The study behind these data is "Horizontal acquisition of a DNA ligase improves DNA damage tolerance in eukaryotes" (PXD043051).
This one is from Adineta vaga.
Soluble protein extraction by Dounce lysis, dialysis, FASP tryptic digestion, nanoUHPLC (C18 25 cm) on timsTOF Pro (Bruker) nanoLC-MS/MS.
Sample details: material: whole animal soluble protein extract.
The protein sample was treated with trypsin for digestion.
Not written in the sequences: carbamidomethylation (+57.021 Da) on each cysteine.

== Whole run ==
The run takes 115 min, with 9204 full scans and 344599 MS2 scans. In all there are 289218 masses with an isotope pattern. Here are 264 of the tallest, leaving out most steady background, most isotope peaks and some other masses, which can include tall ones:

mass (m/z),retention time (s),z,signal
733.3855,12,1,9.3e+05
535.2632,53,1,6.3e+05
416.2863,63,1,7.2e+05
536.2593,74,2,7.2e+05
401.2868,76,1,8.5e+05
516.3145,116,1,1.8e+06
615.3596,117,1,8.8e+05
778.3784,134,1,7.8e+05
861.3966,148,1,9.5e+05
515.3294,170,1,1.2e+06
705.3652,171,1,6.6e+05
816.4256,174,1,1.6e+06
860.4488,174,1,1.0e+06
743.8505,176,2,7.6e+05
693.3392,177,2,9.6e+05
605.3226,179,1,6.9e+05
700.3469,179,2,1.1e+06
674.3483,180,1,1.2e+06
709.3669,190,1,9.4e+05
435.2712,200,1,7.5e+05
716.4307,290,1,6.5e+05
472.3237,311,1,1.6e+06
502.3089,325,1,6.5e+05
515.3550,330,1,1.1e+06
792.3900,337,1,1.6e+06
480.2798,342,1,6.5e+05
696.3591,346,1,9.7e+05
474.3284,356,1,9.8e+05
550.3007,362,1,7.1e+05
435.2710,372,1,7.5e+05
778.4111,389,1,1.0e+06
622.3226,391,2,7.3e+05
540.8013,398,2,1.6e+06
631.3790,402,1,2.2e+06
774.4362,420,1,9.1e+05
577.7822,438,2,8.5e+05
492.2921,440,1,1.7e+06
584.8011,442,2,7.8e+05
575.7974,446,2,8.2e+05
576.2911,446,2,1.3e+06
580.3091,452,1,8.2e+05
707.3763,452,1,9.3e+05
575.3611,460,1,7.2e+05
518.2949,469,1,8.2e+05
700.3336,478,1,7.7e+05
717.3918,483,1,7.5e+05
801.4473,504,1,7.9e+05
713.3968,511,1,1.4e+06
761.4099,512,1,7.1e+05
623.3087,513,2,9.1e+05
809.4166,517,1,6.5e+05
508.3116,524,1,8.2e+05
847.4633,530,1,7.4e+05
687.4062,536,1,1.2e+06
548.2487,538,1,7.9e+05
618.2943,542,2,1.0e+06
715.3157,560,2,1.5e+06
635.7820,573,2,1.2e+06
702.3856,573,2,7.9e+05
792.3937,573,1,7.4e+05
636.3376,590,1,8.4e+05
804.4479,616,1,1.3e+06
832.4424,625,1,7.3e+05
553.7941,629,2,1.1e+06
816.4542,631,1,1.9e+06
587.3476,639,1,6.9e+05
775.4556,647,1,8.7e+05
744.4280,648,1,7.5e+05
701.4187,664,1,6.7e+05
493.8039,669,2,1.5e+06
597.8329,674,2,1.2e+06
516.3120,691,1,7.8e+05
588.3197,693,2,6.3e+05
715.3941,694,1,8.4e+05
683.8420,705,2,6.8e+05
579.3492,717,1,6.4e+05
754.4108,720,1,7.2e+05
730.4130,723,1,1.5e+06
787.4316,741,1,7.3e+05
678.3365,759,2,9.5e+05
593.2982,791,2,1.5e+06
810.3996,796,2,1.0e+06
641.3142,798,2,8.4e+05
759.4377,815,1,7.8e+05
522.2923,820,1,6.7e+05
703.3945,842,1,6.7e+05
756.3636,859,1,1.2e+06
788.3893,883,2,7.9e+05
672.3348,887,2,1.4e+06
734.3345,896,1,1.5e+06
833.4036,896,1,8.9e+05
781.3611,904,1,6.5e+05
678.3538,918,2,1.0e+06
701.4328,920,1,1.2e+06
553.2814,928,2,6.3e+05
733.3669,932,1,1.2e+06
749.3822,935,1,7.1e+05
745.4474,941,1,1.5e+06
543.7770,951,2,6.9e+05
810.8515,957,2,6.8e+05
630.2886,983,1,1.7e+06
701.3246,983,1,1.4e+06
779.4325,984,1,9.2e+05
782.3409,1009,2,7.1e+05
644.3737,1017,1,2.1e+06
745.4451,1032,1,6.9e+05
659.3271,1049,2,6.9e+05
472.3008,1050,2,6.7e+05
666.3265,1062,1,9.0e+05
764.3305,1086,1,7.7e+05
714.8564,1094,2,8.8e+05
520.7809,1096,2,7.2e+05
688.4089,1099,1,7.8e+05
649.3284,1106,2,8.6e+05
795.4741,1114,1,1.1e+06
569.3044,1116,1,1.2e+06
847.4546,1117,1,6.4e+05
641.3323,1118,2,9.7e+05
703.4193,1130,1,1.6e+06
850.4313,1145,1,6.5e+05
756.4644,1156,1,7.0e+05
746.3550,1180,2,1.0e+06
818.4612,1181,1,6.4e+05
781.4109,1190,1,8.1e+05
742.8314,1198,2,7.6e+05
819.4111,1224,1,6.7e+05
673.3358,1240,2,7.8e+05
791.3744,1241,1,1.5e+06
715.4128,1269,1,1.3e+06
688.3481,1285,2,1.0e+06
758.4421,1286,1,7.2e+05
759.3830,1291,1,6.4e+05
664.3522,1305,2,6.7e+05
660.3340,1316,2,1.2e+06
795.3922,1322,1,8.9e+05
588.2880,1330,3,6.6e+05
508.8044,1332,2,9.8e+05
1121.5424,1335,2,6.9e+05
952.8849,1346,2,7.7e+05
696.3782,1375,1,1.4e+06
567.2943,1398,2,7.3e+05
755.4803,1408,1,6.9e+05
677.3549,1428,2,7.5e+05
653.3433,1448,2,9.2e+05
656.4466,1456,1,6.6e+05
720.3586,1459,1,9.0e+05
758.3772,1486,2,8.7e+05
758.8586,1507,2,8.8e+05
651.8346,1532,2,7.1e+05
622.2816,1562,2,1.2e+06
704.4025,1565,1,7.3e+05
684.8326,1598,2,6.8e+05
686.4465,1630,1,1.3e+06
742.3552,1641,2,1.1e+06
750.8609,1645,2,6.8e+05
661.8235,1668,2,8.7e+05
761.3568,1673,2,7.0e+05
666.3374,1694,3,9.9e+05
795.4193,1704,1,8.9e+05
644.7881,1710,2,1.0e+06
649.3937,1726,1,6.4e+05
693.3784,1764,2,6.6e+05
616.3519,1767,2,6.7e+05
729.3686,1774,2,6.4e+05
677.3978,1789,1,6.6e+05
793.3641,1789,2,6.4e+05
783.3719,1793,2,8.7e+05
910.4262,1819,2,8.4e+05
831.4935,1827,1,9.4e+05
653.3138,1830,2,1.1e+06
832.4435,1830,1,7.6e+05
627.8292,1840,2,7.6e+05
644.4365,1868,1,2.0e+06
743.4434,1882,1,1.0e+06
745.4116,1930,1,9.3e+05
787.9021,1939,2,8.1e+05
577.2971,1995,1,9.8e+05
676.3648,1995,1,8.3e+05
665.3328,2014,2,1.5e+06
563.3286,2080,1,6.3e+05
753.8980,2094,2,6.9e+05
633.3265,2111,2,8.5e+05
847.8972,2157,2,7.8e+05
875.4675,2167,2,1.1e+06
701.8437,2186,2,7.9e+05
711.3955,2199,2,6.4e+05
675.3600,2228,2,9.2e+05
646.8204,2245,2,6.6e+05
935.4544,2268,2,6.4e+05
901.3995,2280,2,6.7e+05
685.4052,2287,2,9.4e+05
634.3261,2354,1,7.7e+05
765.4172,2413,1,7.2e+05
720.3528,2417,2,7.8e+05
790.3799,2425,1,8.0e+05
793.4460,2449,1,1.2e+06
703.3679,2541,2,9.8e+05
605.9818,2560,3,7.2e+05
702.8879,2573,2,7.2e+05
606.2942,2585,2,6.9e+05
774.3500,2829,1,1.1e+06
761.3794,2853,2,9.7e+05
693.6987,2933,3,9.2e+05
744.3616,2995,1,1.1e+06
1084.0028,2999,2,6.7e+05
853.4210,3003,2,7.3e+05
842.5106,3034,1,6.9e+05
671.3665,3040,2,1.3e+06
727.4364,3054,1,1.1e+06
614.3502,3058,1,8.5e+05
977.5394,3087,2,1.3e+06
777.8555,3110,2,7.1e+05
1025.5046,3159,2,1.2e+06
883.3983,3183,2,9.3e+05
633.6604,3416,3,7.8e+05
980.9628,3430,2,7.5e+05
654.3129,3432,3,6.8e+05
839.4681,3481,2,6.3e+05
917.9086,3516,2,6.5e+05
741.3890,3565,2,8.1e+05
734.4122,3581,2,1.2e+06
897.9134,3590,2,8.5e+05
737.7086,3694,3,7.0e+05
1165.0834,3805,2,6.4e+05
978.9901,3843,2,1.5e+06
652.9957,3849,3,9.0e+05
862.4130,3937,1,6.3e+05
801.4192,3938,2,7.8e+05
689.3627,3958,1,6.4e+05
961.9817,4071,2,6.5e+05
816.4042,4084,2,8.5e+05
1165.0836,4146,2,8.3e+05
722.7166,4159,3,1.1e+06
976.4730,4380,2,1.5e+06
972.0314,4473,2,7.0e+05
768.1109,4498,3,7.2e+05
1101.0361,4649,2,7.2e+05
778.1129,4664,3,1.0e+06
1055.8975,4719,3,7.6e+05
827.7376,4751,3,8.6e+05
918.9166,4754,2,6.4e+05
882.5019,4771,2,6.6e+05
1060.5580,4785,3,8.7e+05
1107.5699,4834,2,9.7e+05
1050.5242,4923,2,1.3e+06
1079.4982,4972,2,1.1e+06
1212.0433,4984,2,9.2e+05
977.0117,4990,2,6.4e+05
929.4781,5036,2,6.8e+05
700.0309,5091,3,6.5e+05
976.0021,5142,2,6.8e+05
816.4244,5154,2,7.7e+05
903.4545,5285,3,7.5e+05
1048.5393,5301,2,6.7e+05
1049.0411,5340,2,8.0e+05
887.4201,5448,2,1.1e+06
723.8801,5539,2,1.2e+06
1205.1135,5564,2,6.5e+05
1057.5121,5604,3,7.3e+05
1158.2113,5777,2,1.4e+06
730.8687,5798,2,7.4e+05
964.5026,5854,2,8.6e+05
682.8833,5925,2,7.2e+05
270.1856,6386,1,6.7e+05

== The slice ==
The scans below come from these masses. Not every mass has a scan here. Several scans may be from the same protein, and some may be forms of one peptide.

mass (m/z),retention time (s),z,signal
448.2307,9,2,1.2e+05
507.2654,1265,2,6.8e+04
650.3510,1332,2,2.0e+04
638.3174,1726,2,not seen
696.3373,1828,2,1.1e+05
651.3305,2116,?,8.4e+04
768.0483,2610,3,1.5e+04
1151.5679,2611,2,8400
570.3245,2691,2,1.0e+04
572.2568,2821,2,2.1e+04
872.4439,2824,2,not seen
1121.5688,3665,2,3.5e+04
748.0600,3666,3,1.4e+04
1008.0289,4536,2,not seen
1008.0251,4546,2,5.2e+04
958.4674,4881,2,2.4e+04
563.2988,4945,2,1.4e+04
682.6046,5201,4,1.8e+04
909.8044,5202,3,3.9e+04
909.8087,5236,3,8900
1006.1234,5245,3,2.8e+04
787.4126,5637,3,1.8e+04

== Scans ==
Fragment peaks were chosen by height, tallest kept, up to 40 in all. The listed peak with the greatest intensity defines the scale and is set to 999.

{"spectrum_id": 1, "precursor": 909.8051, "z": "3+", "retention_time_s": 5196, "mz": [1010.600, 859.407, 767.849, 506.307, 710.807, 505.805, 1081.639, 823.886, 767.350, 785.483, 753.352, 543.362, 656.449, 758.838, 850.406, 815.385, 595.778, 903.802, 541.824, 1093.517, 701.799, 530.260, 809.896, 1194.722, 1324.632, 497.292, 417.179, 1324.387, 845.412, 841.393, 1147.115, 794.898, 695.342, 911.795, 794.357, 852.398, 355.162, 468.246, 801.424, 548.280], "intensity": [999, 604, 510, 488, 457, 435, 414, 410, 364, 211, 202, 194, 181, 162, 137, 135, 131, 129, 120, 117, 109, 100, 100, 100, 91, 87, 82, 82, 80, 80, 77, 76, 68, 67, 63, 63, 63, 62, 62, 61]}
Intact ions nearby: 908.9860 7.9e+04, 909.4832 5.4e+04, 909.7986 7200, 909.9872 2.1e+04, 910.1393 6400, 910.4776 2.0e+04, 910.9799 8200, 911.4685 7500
Peak labels: 1010.600 [y9], 859.407 [b15^2], 767.849 [b13^2+i], 506.307 [y9^2+i], 710.807 [b12^2], 505.805 [y9^2], 1081.639 [y10], 823.886 [b14^2], 767.350 [b13^2], 785.483 [y7], 543.362 [y5], 656.449 [y6], 758.838 [b13-NH3^2], 850.406 [b15-H2O^2], 595.778 [b10^2], 903.802 [p-H2O^3], 701.799 [b12-H2O^2], 530.260 [b5-H2O], 1194.722 [y11], 497.292 [y9-NH3^2], 417.179 [b4-H2O], 1147.115 [y20^2], 695.342 [b6], 355.162 [internal-PQE], 468.246 [internal-PQEL]
Best hit: EAFSLFDKDHDDIIAPQELGVVLR (90%)
From: EF-hand domain-containing protein (XAT740_LOCUS2979, A0A813SVR4, Adineta ricciae)

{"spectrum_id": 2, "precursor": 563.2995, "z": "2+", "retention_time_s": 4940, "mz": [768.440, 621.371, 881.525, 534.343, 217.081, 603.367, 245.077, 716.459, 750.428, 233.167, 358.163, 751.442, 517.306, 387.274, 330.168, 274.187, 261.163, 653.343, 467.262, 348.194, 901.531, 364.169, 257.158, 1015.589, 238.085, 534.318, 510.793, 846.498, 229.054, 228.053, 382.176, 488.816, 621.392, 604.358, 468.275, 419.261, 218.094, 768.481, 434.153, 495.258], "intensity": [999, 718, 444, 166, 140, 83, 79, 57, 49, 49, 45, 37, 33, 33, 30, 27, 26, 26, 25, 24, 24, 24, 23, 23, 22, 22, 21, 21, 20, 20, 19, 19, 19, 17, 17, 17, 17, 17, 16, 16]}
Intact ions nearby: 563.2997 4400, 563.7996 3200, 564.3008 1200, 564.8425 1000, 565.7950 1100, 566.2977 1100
Peak labels: 768.440 [y6], 621.371 [y5], 881.525 [y7], 534.343 [y4], 217.081 [a2], 603.367 [y5-H2O], 245.077 [b2], 750.428 [y6-H2O], 358.163 [b3], 517.306 [y4-NH3], 387.274 [y3], 330.168 [a3], 274.187 [y2], 348.194 [internal-IFS], 257.158 [y2-NH3], 382.176 [internal-FSF], 495.258 [internal-IFSF]
Best hit: DEIFSFIVR (99%)
From: EF-hand domain-containing protein (XAT740_LOCUS2979, A0A813SVR4, Adineta ricciae)

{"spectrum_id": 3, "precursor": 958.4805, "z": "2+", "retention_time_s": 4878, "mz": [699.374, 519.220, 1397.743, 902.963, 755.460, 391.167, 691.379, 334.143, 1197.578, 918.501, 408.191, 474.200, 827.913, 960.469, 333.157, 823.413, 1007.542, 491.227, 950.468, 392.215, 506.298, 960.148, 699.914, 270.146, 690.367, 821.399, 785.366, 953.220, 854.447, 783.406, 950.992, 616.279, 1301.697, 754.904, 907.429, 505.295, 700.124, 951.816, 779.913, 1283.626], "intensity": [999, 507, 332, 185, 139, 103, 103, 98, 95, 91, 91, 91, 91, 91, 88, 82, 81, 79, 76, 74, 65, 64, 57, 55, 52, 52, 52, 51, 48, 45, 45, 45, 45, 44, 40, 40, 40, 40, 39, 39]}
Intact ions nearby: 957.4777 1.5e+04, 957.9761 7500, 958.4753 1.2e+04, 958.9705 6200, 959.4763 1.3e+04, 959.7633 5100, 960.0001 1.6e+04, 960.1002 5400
Peak labels: 699.374 [y13^2], 519.220 [b5], 1397.743 [y13], 691.379 [y6], 918.501 [y8], 491.227 [a5], 392.215 [y4], 690.367 [y13-H2O^2], 616.279 [b6], 505.295 [y5]
Best hit: EAFGNPPDAVNLWIGTSK (90%)
From: JmjC domain-containing protein (IZO911_LOCUS30748, A0A814Z7C7, Adineta steineri)

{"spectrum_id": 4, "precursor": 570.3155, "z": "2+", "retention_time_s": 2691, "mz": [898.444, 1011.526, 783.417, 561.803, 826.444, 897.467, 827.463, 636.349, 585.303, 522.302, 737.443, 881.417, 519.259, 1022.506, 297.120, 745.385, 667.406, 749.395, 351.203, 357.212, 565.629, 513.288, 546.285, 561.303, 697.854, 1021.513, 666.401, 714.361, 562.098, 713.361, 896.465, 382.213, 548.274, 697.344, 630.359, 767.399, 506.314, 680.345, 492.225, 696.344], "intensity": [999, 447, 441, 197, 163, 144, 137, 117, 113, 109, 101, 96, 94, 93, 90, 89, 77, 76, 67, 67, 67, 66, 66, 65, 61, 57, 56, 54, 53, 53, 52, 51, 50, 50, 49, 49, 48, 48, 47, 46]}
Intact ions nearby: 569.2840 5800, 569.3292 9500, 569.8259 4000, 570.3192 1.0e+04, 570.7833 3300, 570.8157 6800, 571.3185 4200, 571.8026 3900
Peak labels: 898.444 [y7], 1011.526 [y8], 783.417 [y6], 561.803 [p-NH3^2], 636.349 [y5], 522.302 [y4], 881.417 [y7-NH3], 357.212 [b3], 561.303 [p-H2O^2]
Best hit: KIDFNTFVR (99%)
From: EF-hand domain-containing protein (XAT740_LOCUS2979, A0A813SVR4, Adineta ricciae)

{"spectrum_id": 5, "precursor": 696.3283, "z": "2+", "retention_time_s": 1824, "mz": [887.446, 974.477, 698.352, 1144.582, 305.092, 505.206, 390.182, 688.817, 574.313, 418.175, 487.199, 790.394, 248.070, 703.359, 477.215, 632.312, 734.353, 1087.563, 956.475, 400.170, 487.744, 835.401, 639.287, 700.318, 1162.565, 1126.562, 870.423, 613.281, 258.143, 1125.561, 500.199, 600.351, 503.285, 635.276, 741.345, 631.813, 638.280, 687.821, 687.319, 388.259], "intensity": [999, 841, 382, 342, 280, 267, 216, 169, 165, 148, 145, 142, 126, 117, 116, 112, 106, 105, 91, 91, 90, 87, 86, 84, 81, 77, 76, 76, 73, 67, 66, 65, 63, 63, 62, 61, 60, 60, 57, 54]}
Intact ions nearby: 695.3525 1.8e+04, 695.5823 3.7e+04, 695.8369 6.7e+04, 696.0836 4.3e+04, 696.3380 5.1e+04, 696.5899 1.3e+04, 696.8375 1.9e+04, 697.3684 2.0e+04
Peak labels: 887.446 [y8], 974.477 [y9], 1144.582 [y11], 305.092 [b3], 505.206 [b5], 390.182 [a4], 574.313 [y5], 418.175 [b4], 487.199 [b5-H2O], 790.394 [y7], 248.070 [b2], 703.359 [y6], 477.215 [a5], 1087.563 [y10], 956.475 [y9-H2O], 487.744 [y9^2], 870.423 [y8-NH3], 613.281 [internal-PSEADL], 258.143 [y2-NH3], 500.199 [internal-PSEAD], 503.285 [y4], 687.821 [p-H2O^2+i], 687.319 [p-H2O^2], 388.259 [y3]
Best hit: SCGLSPSEADLQK (99%)
From: EF-hand domain-containing protein (XAT740_LOCUS2979, A0A813SVR4, Adineta ricciae)

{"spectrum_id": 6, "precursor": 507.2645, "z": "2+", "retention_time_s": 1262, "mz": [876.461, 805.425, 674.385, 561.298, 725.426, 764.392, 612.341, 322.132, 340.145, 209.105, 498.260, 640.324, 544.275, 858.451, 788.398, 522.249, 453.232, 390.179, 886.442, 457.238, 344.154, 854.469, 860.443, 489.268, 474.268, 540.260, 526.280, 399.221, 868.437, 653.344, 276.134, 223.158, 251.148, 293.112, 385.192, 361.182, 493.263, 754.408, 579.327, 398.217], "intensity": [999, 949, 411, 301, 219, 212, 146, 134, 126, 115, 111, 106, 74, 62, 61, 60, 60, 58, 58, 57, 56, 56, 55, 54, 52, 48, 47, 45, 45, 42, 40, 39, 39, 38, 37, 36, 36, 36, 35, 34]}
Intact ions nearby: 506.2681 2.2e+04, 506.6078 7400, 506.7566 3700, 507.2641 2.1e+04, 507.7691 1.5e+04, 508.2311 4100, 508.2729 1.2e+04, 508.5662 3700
Peak labels: 876.461 [y8], 805.425 [y7], 674.385 [y6], 561.298 [y5], 322.132 [b3-H2O], 340.145 [b3], 209.105 [b2], 498.260 [p-H2O^2], 544.275 [y5-NH3], 858.451 [y8-H2O], 788.398 [y7-NH3], 522.249 [b5-H2O], 453.232 [b4], 457.238 [y4-NH3], 344.154 [y3-NH3], 474.268 [y4], 540.260 [b5], 653.344 [b6], 361.182 [y3]
Best hit: HAMISLGER (99%)
From: EF-hand domain-containing protein (XAT740_LOCUS2979, A0A813SVR4, Adineta ricciae)
Probable second peptide in the scan: HLFQNIDK (2+, m/z 507.77): 251.148 [b2], 398.217 [b3], 489.268 [y4], 526.280 [b4], 640.324 [b5], 764.392 [y6], 868.437 [b7]

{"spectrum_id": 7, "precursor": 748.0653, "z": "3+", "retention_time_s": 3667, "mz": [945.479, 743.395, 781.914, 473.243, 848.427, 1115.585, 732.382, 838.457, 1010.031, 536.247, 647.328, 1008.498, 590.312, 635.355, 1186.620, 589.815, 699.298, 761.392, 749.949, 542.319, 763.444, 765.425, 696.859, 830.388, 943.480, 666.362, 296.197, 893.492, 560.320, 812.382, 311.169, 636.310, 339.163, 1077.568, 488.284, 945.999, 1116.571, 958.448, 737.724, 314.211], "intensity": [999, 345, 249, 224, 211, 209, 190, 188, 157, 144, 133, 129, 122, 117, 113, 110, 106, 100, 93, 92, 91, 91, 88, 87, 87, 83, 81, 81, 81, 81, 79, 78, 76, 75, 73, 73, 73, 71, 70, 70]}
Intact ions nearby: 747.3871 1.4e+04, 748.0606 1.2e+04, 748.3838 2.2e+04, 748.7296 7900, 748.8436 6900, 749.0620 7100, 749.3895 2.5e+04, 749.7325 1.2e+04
Peak labels: none made
Best hit: no reliable match

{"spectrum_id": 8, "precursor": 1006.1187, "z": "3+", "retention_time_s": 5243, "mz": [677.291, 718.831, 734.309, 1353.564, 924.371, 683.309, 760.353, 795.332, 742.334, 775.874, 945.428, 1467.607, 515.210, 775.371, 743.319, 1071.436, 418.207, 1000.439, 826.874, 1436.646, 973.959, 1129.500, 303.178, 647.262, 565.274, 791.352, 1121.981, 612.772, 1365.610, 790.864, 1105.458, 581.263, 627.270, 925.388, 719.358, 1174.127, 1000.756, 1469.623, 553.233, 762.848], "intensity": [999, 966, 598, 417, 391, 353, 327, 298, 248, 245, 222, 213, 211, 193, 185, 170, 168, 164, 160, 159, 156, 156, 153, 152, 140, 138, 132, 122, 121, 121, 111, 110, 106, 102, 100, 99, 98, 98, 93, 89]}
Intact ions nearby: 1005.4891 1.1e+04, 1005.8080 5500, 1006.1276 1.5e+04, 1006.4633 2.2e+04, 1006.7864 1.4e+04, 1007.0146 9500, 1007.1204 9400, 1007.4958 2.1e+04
Peak labels: 677.291 [y11^2], 734.309 [y12^2], 1353.564 [y11], 924.371 [y7], 760.353 [b8], 795.332 [y6], 742.334 [b8-H2O], 945.428 [b10], 1467.607 [y12], 515.210 [b6-H2O], 743.319 [b8-NH3], 1071.436 [y8], 418.207 [y3], 1000.439 [p-NH3^3], 1436.646 [b14], 303.178 [y2], 647.262 [b7], 565.274 [y4], 1365.610 [b13], 790.864 [y13^2], 1105.458 [b11]
Best hit: SGTSEANLGQCFIAINPNAFEDDFDQR (99%)
From: EF-hand domain-containing protein (XAT740_LOCUS2979, A0A813SVR4, Adineta ricciae)

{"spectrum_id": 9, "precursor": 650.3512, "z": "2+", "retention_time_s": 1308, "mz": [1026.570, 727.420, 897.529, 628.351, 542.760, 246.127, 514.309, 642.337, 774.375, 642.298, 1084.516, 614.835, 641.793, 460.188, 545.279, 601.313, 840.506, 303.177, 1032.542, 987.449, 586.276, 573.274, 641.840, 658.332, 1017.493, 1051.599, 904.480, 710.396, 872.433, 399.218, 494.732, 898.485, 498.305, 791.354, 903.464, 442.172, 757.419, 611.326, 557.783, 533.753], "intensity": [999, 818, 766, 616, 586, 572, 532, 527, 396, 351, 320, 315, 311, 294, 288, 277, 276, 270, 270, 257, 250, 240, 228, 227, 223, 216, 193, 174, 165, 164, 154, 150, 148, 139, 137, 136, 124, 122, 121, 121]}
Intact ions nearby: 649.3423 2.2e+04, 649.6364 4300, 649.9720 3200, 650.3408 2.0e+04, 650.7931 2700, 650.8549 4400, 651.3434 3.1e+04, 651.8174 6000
Peak labels: 1026.570 [y9], 727.420 [y6], 897.529 [y8], 628.351 [y5], 246.127 [a2], 514.309 [y4], 460.188 [b4], 545.279 [a5], 840.506 [y7], 573.274 [b5], 641.840 [p-NH3^2], 710.396 [y6-NH3], 442.172 [b4-H2O], 611.326 [y5-NH3]
Best hit: CIEGIVNPNRK (99%)
From: Cilia- and flagella-associated protein 43 (IZO911_LOCUS14708, A0A814CRE4, Adineta steineri)

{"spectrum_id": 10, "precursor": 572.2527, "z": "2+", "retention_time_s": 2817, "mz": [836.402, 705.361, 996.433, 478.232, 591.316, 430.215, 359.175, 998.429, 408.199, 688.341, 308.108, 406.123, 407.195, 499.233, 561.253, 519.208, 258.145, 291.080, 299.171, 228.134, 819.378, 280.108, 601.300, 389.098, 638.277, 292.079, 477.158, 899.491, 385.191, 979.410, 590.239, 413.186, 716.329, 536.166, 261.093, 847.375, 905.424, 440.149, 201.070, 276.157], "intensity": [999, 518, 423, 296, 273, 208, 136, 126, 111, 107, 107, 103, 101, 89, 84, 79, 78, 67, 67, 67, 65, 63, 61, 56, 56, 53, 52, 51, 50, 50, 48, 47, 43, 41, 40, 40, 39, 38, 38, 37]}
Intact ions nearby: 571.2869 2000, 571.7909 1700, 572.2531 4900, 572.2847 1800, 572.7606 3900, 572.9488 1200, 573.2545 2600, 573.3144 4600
Peak labels: 836.402 [y7], 705.361 [y6], 996.433 [y8], 478.232 [y4], 591.316 [y5], 430.215 [internal-MNLA], 359.175 [internal-MNL], 688.341 [y6-NH3], 308.108 [b2], 406.123 [internal-CMN], 407.195 [y3], 519.208 [internal-CMNL], 258.145 [y2-H2O], 299.171 [internal-NLA], 228.134 [internal-NL], 819.378 [y7-NH3], 280.108 [a2], 292.079 [internal-CM], 979.410 [y8-NH3], 536.166 [b4-NH3], 261.093 [internal-ME], 276.157 [y2]
Best hit: FCMNLAMEK (99%)
From: EF-hand domain-containing protein (XAT740_LOCUS2979, A0A813SVR4, Adineta ricciae)

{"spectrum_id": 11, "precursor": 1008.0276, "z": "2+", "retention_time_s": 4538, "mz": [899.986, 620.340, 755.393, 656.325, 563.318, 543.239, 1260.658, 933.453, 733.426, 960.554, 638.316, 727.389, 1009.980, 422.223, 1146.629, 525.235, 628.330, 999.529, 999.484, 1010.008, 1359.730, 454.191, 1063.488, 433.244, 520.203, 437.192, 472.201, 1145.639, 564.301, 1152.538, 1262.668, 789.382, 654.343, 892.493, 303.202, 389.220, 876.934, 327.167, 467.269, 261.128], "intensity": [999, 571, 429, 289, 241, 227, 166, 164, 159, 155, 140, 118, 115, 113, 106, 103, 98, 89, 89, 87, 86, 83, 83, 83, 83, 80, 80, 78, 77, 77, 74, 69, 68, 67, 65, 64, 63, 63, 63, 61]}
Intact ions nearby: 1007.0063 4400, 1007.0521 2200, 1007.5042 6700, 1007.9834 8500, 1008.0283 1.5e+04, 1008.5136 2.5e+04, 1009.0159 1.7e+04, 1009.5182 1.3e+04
Peak labels: 899.986 [y18^2], 620.340 [y6], 755.393 [b8], 656.325 [b7], 563.318 [y5], 543.239 [b6], 1260.658 [y12], 733.426 [y7], 960.554 [y9], 638.316 [b7-H2O], 525.235 [b6-H2O], 628.330 [a7], 1359.730 [y13], 454.191 [b5-H2O], 472.201 [b5], 1145.639 [y11], 303.202 [y3], 327.167 [internal-PGTA]
Best hit: ESPGTALVDGQNLLGPYVGK (99%)
From: EF-hand domain-containing protein (XAT740_LOCUS2979, A0A813SVR4, Adineta ricciae)

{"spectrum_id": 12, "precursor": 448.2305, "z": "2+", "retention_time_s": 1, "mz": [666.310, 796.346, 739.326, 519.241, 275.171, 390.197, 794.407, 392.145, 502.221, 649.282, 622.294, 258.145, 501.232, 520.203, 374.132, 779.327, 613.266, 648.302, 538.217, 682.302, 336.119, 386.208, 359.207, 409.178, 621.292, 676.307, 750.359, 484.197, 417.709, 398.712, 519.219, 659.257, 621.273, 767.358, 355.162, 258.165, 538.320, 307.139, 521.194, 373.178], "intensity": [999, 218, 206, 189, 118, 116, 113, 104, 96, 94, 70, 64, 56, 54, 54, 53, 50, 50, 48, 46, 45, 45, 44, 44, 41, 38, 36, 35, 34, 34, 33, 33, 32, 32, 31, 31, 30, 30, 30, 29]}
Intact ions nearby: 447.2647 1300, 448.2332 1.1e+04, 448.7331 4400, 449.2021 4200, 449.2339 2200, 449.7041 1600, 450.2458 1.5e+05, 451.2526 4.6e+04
Peak labels: 666.310 [y5], 519.241 [y4], 275.171 [y2], 390.197 [y3], 794.407 [y6], 392.145 [internal-FED], 502.221 [y4-NH3], 649.282 [y5-NH3], 258.145 [y2-NH3], 501.232 [y4-H2O], 520.203 [internal-FEDQ], 374.132 [internal-FED-H2O], 648.302 [y5-H2O], 359.207 [b3-H2O], 621.292 [b5], 373.178 [y3-NH3]
Best hit: TKFEDQK (98%)
From: Serine/threonine-protein phosphatase PGAM5, mitochondrial (BJG266_LOCUS13055, A0A813VXZ0, Adineta steineri)

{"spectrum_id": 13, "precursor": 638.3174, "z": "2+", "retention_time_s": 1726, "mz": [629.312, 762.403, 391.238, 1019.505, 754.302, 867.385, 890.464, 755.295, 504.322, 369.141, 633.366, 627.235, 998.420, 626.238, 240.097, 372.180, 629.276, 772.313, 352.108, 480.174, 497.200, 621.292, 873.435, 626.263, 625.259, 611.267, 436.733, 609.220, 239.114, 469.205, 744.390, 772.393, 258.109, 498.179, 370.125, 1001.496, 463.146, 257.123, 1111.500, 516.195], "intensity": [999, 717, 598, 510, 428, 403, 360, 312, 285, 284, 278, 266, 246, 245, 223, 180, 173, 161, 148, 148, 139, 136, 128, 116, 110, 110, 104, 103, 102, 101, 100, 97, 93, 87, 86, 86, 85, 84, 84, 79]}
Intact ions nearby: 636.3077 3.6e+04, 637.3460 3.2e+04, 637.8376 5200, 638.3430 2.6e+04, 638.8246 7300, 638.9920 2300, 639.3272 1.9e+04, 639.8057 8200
Peak labels: 629.312 [p-H2O^2], 762.403 [y6], 391.238 [y3], 1019.505 [y8], 754.302 [b6-H2O], 867.385 [b7-H2O], 890.464 [y7], 755.295 [b6-NH3], 504.322 [y4], 369.141 [b3-NH3], 633.366 [y5], 998.420 [b8-H2O], 626.238 [b5-NH3], 240.097 [b2-NH3], 772.313 [b6], 497.200 [b4-NH3], 873.435 [y7-NH3], 625.259 [b5-H2O], 436.733 [y7-H2O^2], 239.114 [b2-H2O], 744.390 [y6-H2O], 258.109 [internal-QE], 1001.496 [y8-H2O], 257.123 [b2], 1111.500 [b9-H2O], 516.195 [internal-EQEE]
Best hit: QQEQEEIMIK (99%)
From: Cilia- and flagella-associated protein 43 (IZO911_LOCUS14708, A0A814CRE4, Adineta steineri)

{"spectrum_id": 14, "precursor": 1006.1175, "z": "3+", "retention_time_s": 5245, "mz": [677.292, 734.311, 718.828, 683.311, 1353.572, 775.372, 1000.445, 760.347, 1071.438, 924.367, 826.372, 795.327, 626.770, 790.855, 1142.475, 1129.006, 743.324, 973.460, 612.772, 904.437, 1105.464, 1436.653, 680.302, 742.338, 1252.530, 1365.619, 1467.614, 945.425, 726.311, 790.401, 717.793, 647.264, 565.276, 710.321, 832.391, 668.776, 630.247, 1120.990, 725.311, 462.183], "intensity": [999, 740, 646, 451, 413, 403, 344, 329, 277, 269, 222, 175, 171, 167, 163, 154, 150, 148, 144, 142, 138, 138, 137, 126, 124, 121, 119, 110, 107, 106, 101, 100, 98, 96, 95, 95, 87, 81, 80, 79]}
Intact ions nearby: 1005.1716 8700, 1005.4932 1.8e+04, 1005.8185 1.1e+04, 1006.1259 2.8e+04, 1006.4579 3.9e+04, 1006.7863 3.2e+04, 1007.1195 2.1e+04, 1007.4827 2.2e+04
The same precursor as scan 8 and at about the same time. The peaks in common include that scan's y6, y7, y8, y11, y11^2, y12, y12^2 and y13^2.
Peak labels: 677.292 [y11^2], 734.311 [y12^2], 1353.572 [y11], 1000.445 [p-NH3^3], 760.347 [b8], 1071.438 [y8], 924.367 [y7], 826.372 [y14^2], 795.327 [y6], 790.855 [y13^2], 1142.475 [y9], 1129.006 [y19^2], 743.324 [b8-NH3], 1105.464 [b11], 1436.653 [b14], 680.302 [y5], 742.338 [b8-H2O], 1252.530 [b12], 1365.619 [b13], 1467.614 [y12], 945.425 [b10], 647.264 [b7], 565.276 [y4], 668.776 [y11-NH3^2], 725.311 [y12-H2O^2], 462.183 [b5]
Best hit: SGTSEANLGQCFIAINPNAFEDDFDQR (99%)
From: EF-hand domain-containing protein (XAT740_LOCUS2979, A0A813SVR4, Adineta ricciae)

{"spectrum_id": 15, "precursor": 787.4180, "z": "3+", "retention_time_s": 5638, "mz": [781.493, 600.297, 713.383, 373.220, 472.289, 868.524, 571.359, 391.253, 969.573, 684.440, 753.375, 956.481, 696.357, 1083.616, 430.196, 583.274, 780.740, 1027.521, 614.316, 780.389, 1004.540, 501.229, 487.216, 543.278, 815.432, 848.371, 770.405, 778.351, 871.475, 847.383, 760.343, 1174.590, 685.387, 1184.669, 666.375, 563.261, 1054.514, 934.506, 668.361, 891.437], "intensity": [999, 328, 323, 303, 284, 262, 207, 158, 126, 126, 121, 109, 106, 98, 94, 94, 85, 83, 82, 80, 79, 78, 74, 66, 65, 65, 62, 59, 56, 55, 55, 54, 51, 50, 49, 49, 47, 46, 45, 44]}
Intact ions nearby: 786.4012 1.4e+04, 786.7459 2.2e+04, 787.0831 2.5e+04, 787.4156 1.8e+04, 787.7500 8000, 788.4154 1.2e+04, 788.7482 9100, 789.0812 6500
Peak labels: 781.493 [y7], 373.220 [y3], 472.289 [y4], 868.524 [y8], 571.359 [y5], 391.253 [y7^2], 969.573 [y9], 684.440 [y6], 753.375 [b8-H2O], 696.357 [b7-H2O], 1083.616 [y10], 583.274 [b6-H2O], 871.475 [y16-NH3^2], 1184.669 [y11], 666.375 [y12^2]
Best hit: AVDSDLIGWAFTNTSPLVVPTR at M+1 (90%)
From: a variant or close relative of EF-hand domain-containing protein (XAT740_LOCUS2979, A0A813SVR4, Adineta ricciae)

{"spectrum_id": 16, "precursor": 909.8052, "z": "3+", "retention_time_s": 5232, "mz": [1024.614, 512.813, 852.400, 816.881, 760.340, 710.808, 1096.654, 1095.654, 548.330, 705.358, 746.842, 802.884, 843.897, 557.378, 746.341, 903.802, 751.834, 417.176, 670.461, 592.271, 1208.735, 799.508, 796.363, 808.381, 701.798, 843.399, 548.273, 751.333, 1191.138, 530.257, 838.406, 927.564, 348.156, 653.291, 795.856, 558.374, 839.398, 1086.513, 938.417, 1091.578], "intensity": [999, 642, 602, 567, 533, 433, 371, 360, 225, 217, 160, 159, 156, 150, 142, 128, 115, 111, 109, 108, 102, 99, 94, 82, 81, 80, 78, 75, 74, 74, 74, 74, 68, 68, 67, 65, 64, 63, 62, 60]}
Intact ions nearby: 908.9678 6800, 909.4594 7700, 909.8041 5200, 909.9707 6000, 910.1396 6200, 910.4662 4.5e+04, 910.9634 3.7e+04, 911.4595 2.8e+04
Peak labels: 710.808 [b12^2], 903.802 [p-H2O^3], 417.176 [b4-H2O], 701.798 [b12-H2O^2], 548.273 [b5], 530.257 [b5-H2O], 348.156 [b3], 653.291 [b11^2]
Best hit: EAFSLFDKDHDDIIAPQELGVVLR (60%) / something unlisted (40%)
From: EF-hand domain-containing protein (XAT740_LOCUS2979, A0A813SVR4, Adineta ricciae), if the peptide is right

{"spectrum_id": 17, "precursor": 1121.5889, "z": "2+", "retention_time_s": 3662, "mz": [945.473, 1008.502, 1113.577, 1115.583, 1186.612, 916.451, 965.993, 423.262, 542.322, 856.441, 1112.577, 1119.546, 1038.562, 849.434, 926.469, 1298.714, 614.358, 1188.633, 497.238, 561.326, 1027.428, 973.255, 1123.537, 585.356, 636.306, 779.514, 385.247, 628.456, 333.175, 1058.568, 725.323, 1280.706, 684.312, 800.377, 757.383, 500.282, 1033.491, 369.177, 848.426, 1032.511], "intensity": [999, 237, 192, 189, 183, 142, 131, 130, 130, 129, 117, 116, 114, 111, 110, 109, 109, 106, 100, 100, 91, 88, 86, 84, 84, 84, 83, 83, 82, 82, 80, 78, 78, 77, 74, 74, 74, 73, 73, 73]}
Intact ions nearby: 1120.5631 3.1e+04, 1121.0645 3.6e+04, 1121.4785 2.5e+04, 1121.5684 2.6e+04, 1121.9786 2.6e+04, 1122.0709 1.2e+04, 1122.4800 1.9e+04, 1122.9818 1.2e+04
Peak labels: 945.473 [y9], 1008.502 [y20^2], 1115.583 [y11], 1186.612 [y12], 423.262 [y3], 542.322 [b5], 856.441 [b8], 1112.577 [p-H2O^2], 1038.562 [b10-H2O], 1058.568 [y10], 848.426 [y8]
Best hit: LISVEAQDSLAGLPSAGGH(+15.99)LYK (35%) / something unlisted (65%)
From: Cilia- and flagella-associated protein 43 (IZO911_LOCUS14708, A0A814CRE4, Adineta steineri), if the peptide is right

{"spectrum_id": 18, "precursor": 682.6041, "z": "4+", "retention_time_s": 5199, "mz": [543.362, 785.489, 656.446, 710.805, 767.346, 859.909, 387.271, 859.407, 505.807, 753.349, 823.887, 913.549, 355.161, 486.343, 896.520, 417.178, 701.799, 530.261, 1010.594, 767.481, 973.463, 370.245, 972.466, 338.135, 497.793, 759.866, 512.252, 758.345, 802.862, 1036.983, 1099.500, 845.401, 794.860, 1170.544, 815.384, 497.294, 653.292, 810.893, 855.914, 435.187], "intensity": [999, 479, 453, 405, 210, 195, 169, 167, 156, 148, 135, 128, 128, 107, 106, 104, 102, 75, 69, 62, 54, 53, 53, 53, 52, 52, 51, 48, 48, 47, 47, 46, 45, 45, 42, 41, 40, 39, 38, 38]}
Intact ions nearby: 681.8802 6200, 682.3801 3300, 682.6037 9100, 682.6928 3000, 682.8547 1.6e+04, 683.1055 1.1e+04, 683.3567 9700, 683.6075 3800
The same neutral mass as scan 1, in a different charge state and at about the same time. Recurring here: scan 1's b13^2, b14^2, b15^2, y5, y6, y7, y9 and y9^2.
Peak labels: 543.362 [y5], 785.489 [y7], 656.446 [y6], 710.805 [b12^2], 767.346 [b13^2], 859.909 [b15^2+i], 387.271 [y3], 859.407 [b15^2], 505.807 [y9^2], 823.887 [b14^2], 913.549 [y8], 355.161 [internal-PQE], 486.343 [y4], 896.520 [y8-NH3], 417.178 [b4-H2O], 701.799 [b12-H2O^2], 530.261 [b5-H2O], 1010.594 [y9], 767.481 [y7-H2O], 370.245 [y3-NH3], 758.345 [b13-H2O^2], 497.294 [y9-NH3^2], 653.292 [b11^2], 435.187 [b4]
Best hit: EAFSLFDKDHDDIIAPQELGVVLR (99%)
From: EF-hand domain-containing protein (XAT740_LOCUS2979, A0A813SVR4, Adineta ricciae)

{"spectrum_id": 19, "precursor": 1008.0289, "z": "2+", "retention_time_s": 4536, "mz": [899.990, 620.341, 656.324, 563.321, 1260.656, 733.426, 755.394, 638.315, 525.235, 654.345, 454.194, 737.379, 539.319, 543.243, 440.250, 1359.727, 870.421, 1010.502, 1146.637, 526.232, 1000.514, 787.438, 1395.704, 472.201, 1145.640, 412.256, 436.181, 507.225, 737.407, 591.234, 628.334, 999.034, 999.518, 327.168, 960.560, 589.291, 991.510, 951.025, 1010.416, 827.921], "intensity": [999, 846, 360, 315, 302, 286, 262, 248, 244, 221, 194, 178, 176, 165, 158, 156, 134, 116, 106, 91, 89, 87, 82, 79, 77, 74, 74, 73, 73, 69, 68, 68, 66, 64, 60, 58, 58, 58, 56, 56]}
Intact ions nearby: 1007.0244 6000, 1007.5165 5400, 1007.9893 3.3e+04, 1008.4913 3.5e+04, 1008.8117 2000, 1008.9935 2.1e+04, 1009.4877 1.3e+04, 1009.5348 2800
The same precursor as scan 11 and at about the same time. The peaks in common include scan 11's y5, y6, y7, y9, y11, y12, y13 and y18^2.
Peak labels: 899.990 [y18^2], 620.341 [y6], 656.324 [b7], 563.321 [y5], 1260.656 [y12], 733.426 [y7], 755.394 [b8], 638.315 [b7-H2O], 525.235 [b6-H2O], 454.194 [b5-H2O], 737.379 [b8-H2O], 539.319 [internal-PGTALV], 543.243 [b6], 440.250 [internal-PGTAL], 1359.727 [y13], 870.421 [b9], 1146.637 [y11+i], 1395.704 [b14], 472.201 [b5], 1145.640 [y11], 628.334 [a7], 999.034 [p-H2O^2], 999.518 [p-NH3^2], 327.168 [internal-PGTA], 960.560 [y9]
Best hit: ESPGTALVDGQNLLGPYVGK (99%)
From: EF-hand domain-containing protein (XAT740_LOCUS2979, A0A813SVR4, Adineta ricciae)

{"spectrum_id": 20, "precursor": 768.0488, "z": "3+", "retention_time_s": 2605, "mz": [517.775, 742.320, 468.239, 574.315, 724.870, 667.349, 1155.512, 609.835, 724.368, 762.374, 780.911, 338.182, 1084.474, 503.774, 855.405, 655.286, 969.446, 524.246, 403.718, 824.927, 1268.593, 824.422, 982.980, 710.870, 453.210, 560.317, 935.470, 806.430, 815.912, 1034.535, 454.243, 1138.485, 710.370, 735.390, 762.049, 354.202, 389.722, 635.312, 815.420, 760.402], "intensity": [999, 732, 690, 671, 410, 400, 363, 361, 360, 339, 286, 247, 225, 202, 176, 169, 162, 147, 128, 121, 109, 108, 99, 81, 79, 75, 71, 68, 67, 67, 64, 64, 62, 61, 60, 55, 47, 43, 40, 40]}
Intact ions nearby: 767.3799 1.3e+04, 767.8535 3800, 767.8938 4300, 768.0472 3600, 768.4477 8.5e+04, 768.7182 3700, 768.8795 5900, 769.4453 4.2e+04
Peak labels: 517.775 [b10^2], 742.320 [y6], 468.239 [b9^2], 574.315 [b11^2], 724.870 [b14^2+i], 667.349 [b13^2], 1155.512 [y10], 609.835 [b12^2], 724.368 [b14^2], 762.374 [p-NH3^3], 780.911 [b15^2], 338.182 [y2], 1084.474 [y9], 855.405 [y7], 655.286 [y5], 969.446 [y8], 524.246 [y4], 403.718 [b8^2], 824.927 [b16^2+i], 1268.593 [y11], 824.422 [b16^2], 982.980 [b19^2], 453.210 [y3], 935.470 [b9], 806.430 [b8], 815.912 [b16-NH3^2], 1034.535 [b10], 1138.485 [y10-NH3], 735.390 [b7], 762.049 [p-H2O^3], 815.420 [b16-H2O^2]
Best hit: VGTRPSHAEVLADNLSMADYR (99%)
From: a variant or close relative of EF-hand domain-containing protein (XAT740_LOCUS2979, A0A813SVR4, Adineta ricciae)

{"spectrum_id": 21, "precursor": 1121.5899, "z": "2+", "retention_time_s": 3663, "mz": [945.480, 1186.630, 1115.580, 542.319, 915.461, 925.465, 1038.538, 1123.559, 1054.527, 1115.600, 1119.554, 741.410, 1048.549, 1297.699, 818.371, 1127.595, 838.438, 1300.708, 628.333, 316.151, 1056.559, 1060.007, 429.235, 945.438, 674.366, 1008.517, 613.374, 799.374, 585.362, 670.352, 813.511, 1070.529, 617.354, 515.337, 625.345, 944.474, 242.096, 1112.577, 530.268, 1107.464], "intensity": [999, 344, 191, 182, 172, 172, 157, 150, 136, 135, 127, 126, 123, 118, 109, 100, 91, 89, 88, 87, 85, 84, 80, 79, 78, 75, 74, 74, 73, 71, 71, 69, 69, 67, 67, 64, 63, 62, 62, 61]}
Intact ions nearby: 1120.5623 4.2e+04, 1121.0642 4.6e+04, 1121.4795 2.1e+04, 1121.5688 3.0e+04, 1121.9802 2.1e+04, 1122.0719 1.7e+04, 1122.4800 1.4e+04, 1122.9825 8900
Peak labels: 945.480 [y9], 1186.630 [y12], 1115.580 [y11], 542.319 [b5], 915.461 [y18^2], 925.465 [b9-H2O], 1038.538 [b10-H2O], 741.410 [b7], 1048.549 [b21^2], 1297.699 [b13], 1127.595 [b11], 838.438 [b8-H2O], 316.151 [internal-SVE], 1056.559 [b10], 429.235 [internal-ISVE], 674.366 [y6], 1008.517 [y20^2], 1112.577 [p-H2O^2]
Best hit: LISVEAQDSLAGLP(+15.99)SAGGHLYK (35%) / something unlisted (65%)
From: Cilia- and flagella-associated protein 43 (IZO911_LOCUS14708, A0A814CRE4, Adineta steineri), if the peptide is right

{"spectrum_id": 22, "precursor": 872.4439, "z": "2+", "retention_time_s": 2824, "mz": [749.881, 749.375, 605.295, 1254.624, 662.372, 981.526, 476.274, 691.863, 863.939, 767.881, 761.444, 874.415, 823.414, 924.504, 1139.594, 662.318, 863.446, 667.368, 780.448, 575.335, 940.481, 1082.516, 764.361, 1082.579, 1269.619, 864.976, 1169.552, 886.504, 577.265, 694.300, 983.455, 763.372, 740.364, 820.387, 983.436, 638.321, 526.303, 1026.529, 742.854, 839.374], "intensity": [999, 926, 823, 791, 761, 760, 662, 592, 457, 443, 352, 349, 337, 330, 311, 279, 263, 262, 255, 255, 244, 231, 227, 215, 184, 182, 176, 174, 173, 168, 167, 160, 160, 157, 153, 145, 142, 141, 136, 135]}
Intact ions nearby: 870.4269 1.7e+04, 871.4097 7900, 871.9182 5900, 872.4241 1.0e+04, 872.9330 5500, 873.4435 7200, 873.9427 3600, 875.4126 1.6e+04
Peak labels: 749.881 [y14^2+i], 749.375 [y14^2], 605.295 [b5], 1254.624 [y12], 662.372 [y6], 981.526 [y9], 476.274 [y4], 691.863 [y13^2], 863.939 [p-NH3^2], 761.444 [y7], 924.504 [y8], 1139.594 [y11], 662.318 [b6], 863.446 [p-H2O^2], 575.335 [y5], 1082.516 [b10], 1082.579 [y10], 1169.552 [b11], 983.455 [b9], 763.372 [b7], 740.364 [y14-H2O^2], 820.387 [b8], 742.854 [b14^2]
Best hit: VFDKDGTGYVSVSELK (99%)
From: EF-hand domain-containing protein (XAT740_LOCUS2979, A0A813SVR4, Adineta ricciae)

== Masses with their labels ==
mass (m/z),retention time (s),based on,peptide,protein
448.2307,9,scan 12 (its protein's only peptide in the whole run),TKFEDQK,"Serine/threonine-protein phosphatase PGAM5, mitochondrial (A0A813VXZ0) (rests on one peptide)"
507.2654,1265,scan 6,HAMISLGER,EF-hand domain-containing protein (A0A813SVR4)
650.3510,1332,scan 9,CIEGIVNPNRK,Cilia- and flagella-associated protein 43 (A0A814CRE4)
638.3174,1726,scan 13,QQEQEEIMIK,Cilia- and flagella-associated protein 43 (A0A814CRE4)
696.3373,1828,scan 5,SCGLSPSEADLQK,EF-hand domain-containing protein (A0A813SVR4)
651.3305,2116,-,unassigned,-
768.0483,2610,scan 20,VGTRPSHAEVLADNLSMADYR,a variant or close relative of EF-hand domain-containing protein (A0A813SVR4)
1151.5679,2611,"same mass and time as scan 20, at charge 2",VGTRPSHAEVLADNLSMADYR,a variant or close relative of EF-hand domain-containing protein (A0A813SVR4)
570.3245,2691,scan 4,KIDFNTFVR,EF-hand domain-containing protein (A0A813SVR4)
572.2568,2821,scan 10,FCMNLAMEK,EF-hand domain-containing protein (A0A813SVR4)
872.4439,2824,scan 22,VFDKDGTGYVSVSELK,EF-hand domain-containing protein (A0A813SVR4)
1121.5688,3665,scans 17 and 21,LISVEAQDSLAGLP(+15.99)SAGGHLYK (only a guess),"Cilia- and flagella-associated protein 43 (A0A814CRE4), if the peptide is right"
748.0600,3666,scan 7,unassigned,-
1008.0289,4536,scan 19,ESPGTALVDGQNLLGPYVGK,EF-hand domain-containing protein (A0A813SVR4)
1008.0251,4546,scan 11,ESPGTALVDGQNLLGPYVGK,EF-hand domain-containing protein (A0A813SVR4)
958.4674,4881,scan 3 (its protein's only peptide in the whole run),EAFGNPPDAVNLWIGTSK,JmjC domain-containing protein (A0A814Z7C7) (rests on one peptide)
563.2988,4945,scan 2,DEIFSFIVR,EF-hand domain-containing protein (A0A813SVR4)
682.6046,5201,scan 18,EAFSLFDKDHDDIIAPQELGVVLR,EF-hand domain-containing protein (A0A813SVR4)
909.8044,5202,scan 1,EAFSLFDKDHDDIIAPQELGVVLR,EF-hand domain-containing protein (A0A813SVR4)
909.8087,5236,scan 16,EAFSLFDKDHDDIIAPQELGVVLR (uncertain),"EF-hand domain-containing protein (A0A813SVR4), if the peptide is right"
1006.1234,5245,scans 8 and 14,SGTSEANLGQCFIAINPNAFEDDFDQR,EF-hand domain-containing protein (A0A813SVR4)
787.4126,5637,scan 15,AVDSDLIGWAFTNTSPLVVPTR at M+1,a variant or close relative of EF-hand domain-containing protein (A0A813SVR4)

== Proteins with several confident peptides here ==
- Scans 1, 2, 4, 5, 6, 8, 10, 11, 14, 15, 18, 19, 20 and 22: 11 peptides of EF-hand domain-containing protein (XAT740_LOCUS2979, A0A813SVR4, Adineta ricciae) or of its close relatives. Scan 16 may belong here too.
- Scans 9 and 13: 2 peptides of Cilia- and flagella-associated protein 43 (IZO911_LOCUS14708, A0A814CRE4, Adineta steineri). These scans cover residues 1029-1039 and 1520-1529 of its 1805 residues. Scans 17 and 21 may belong here too.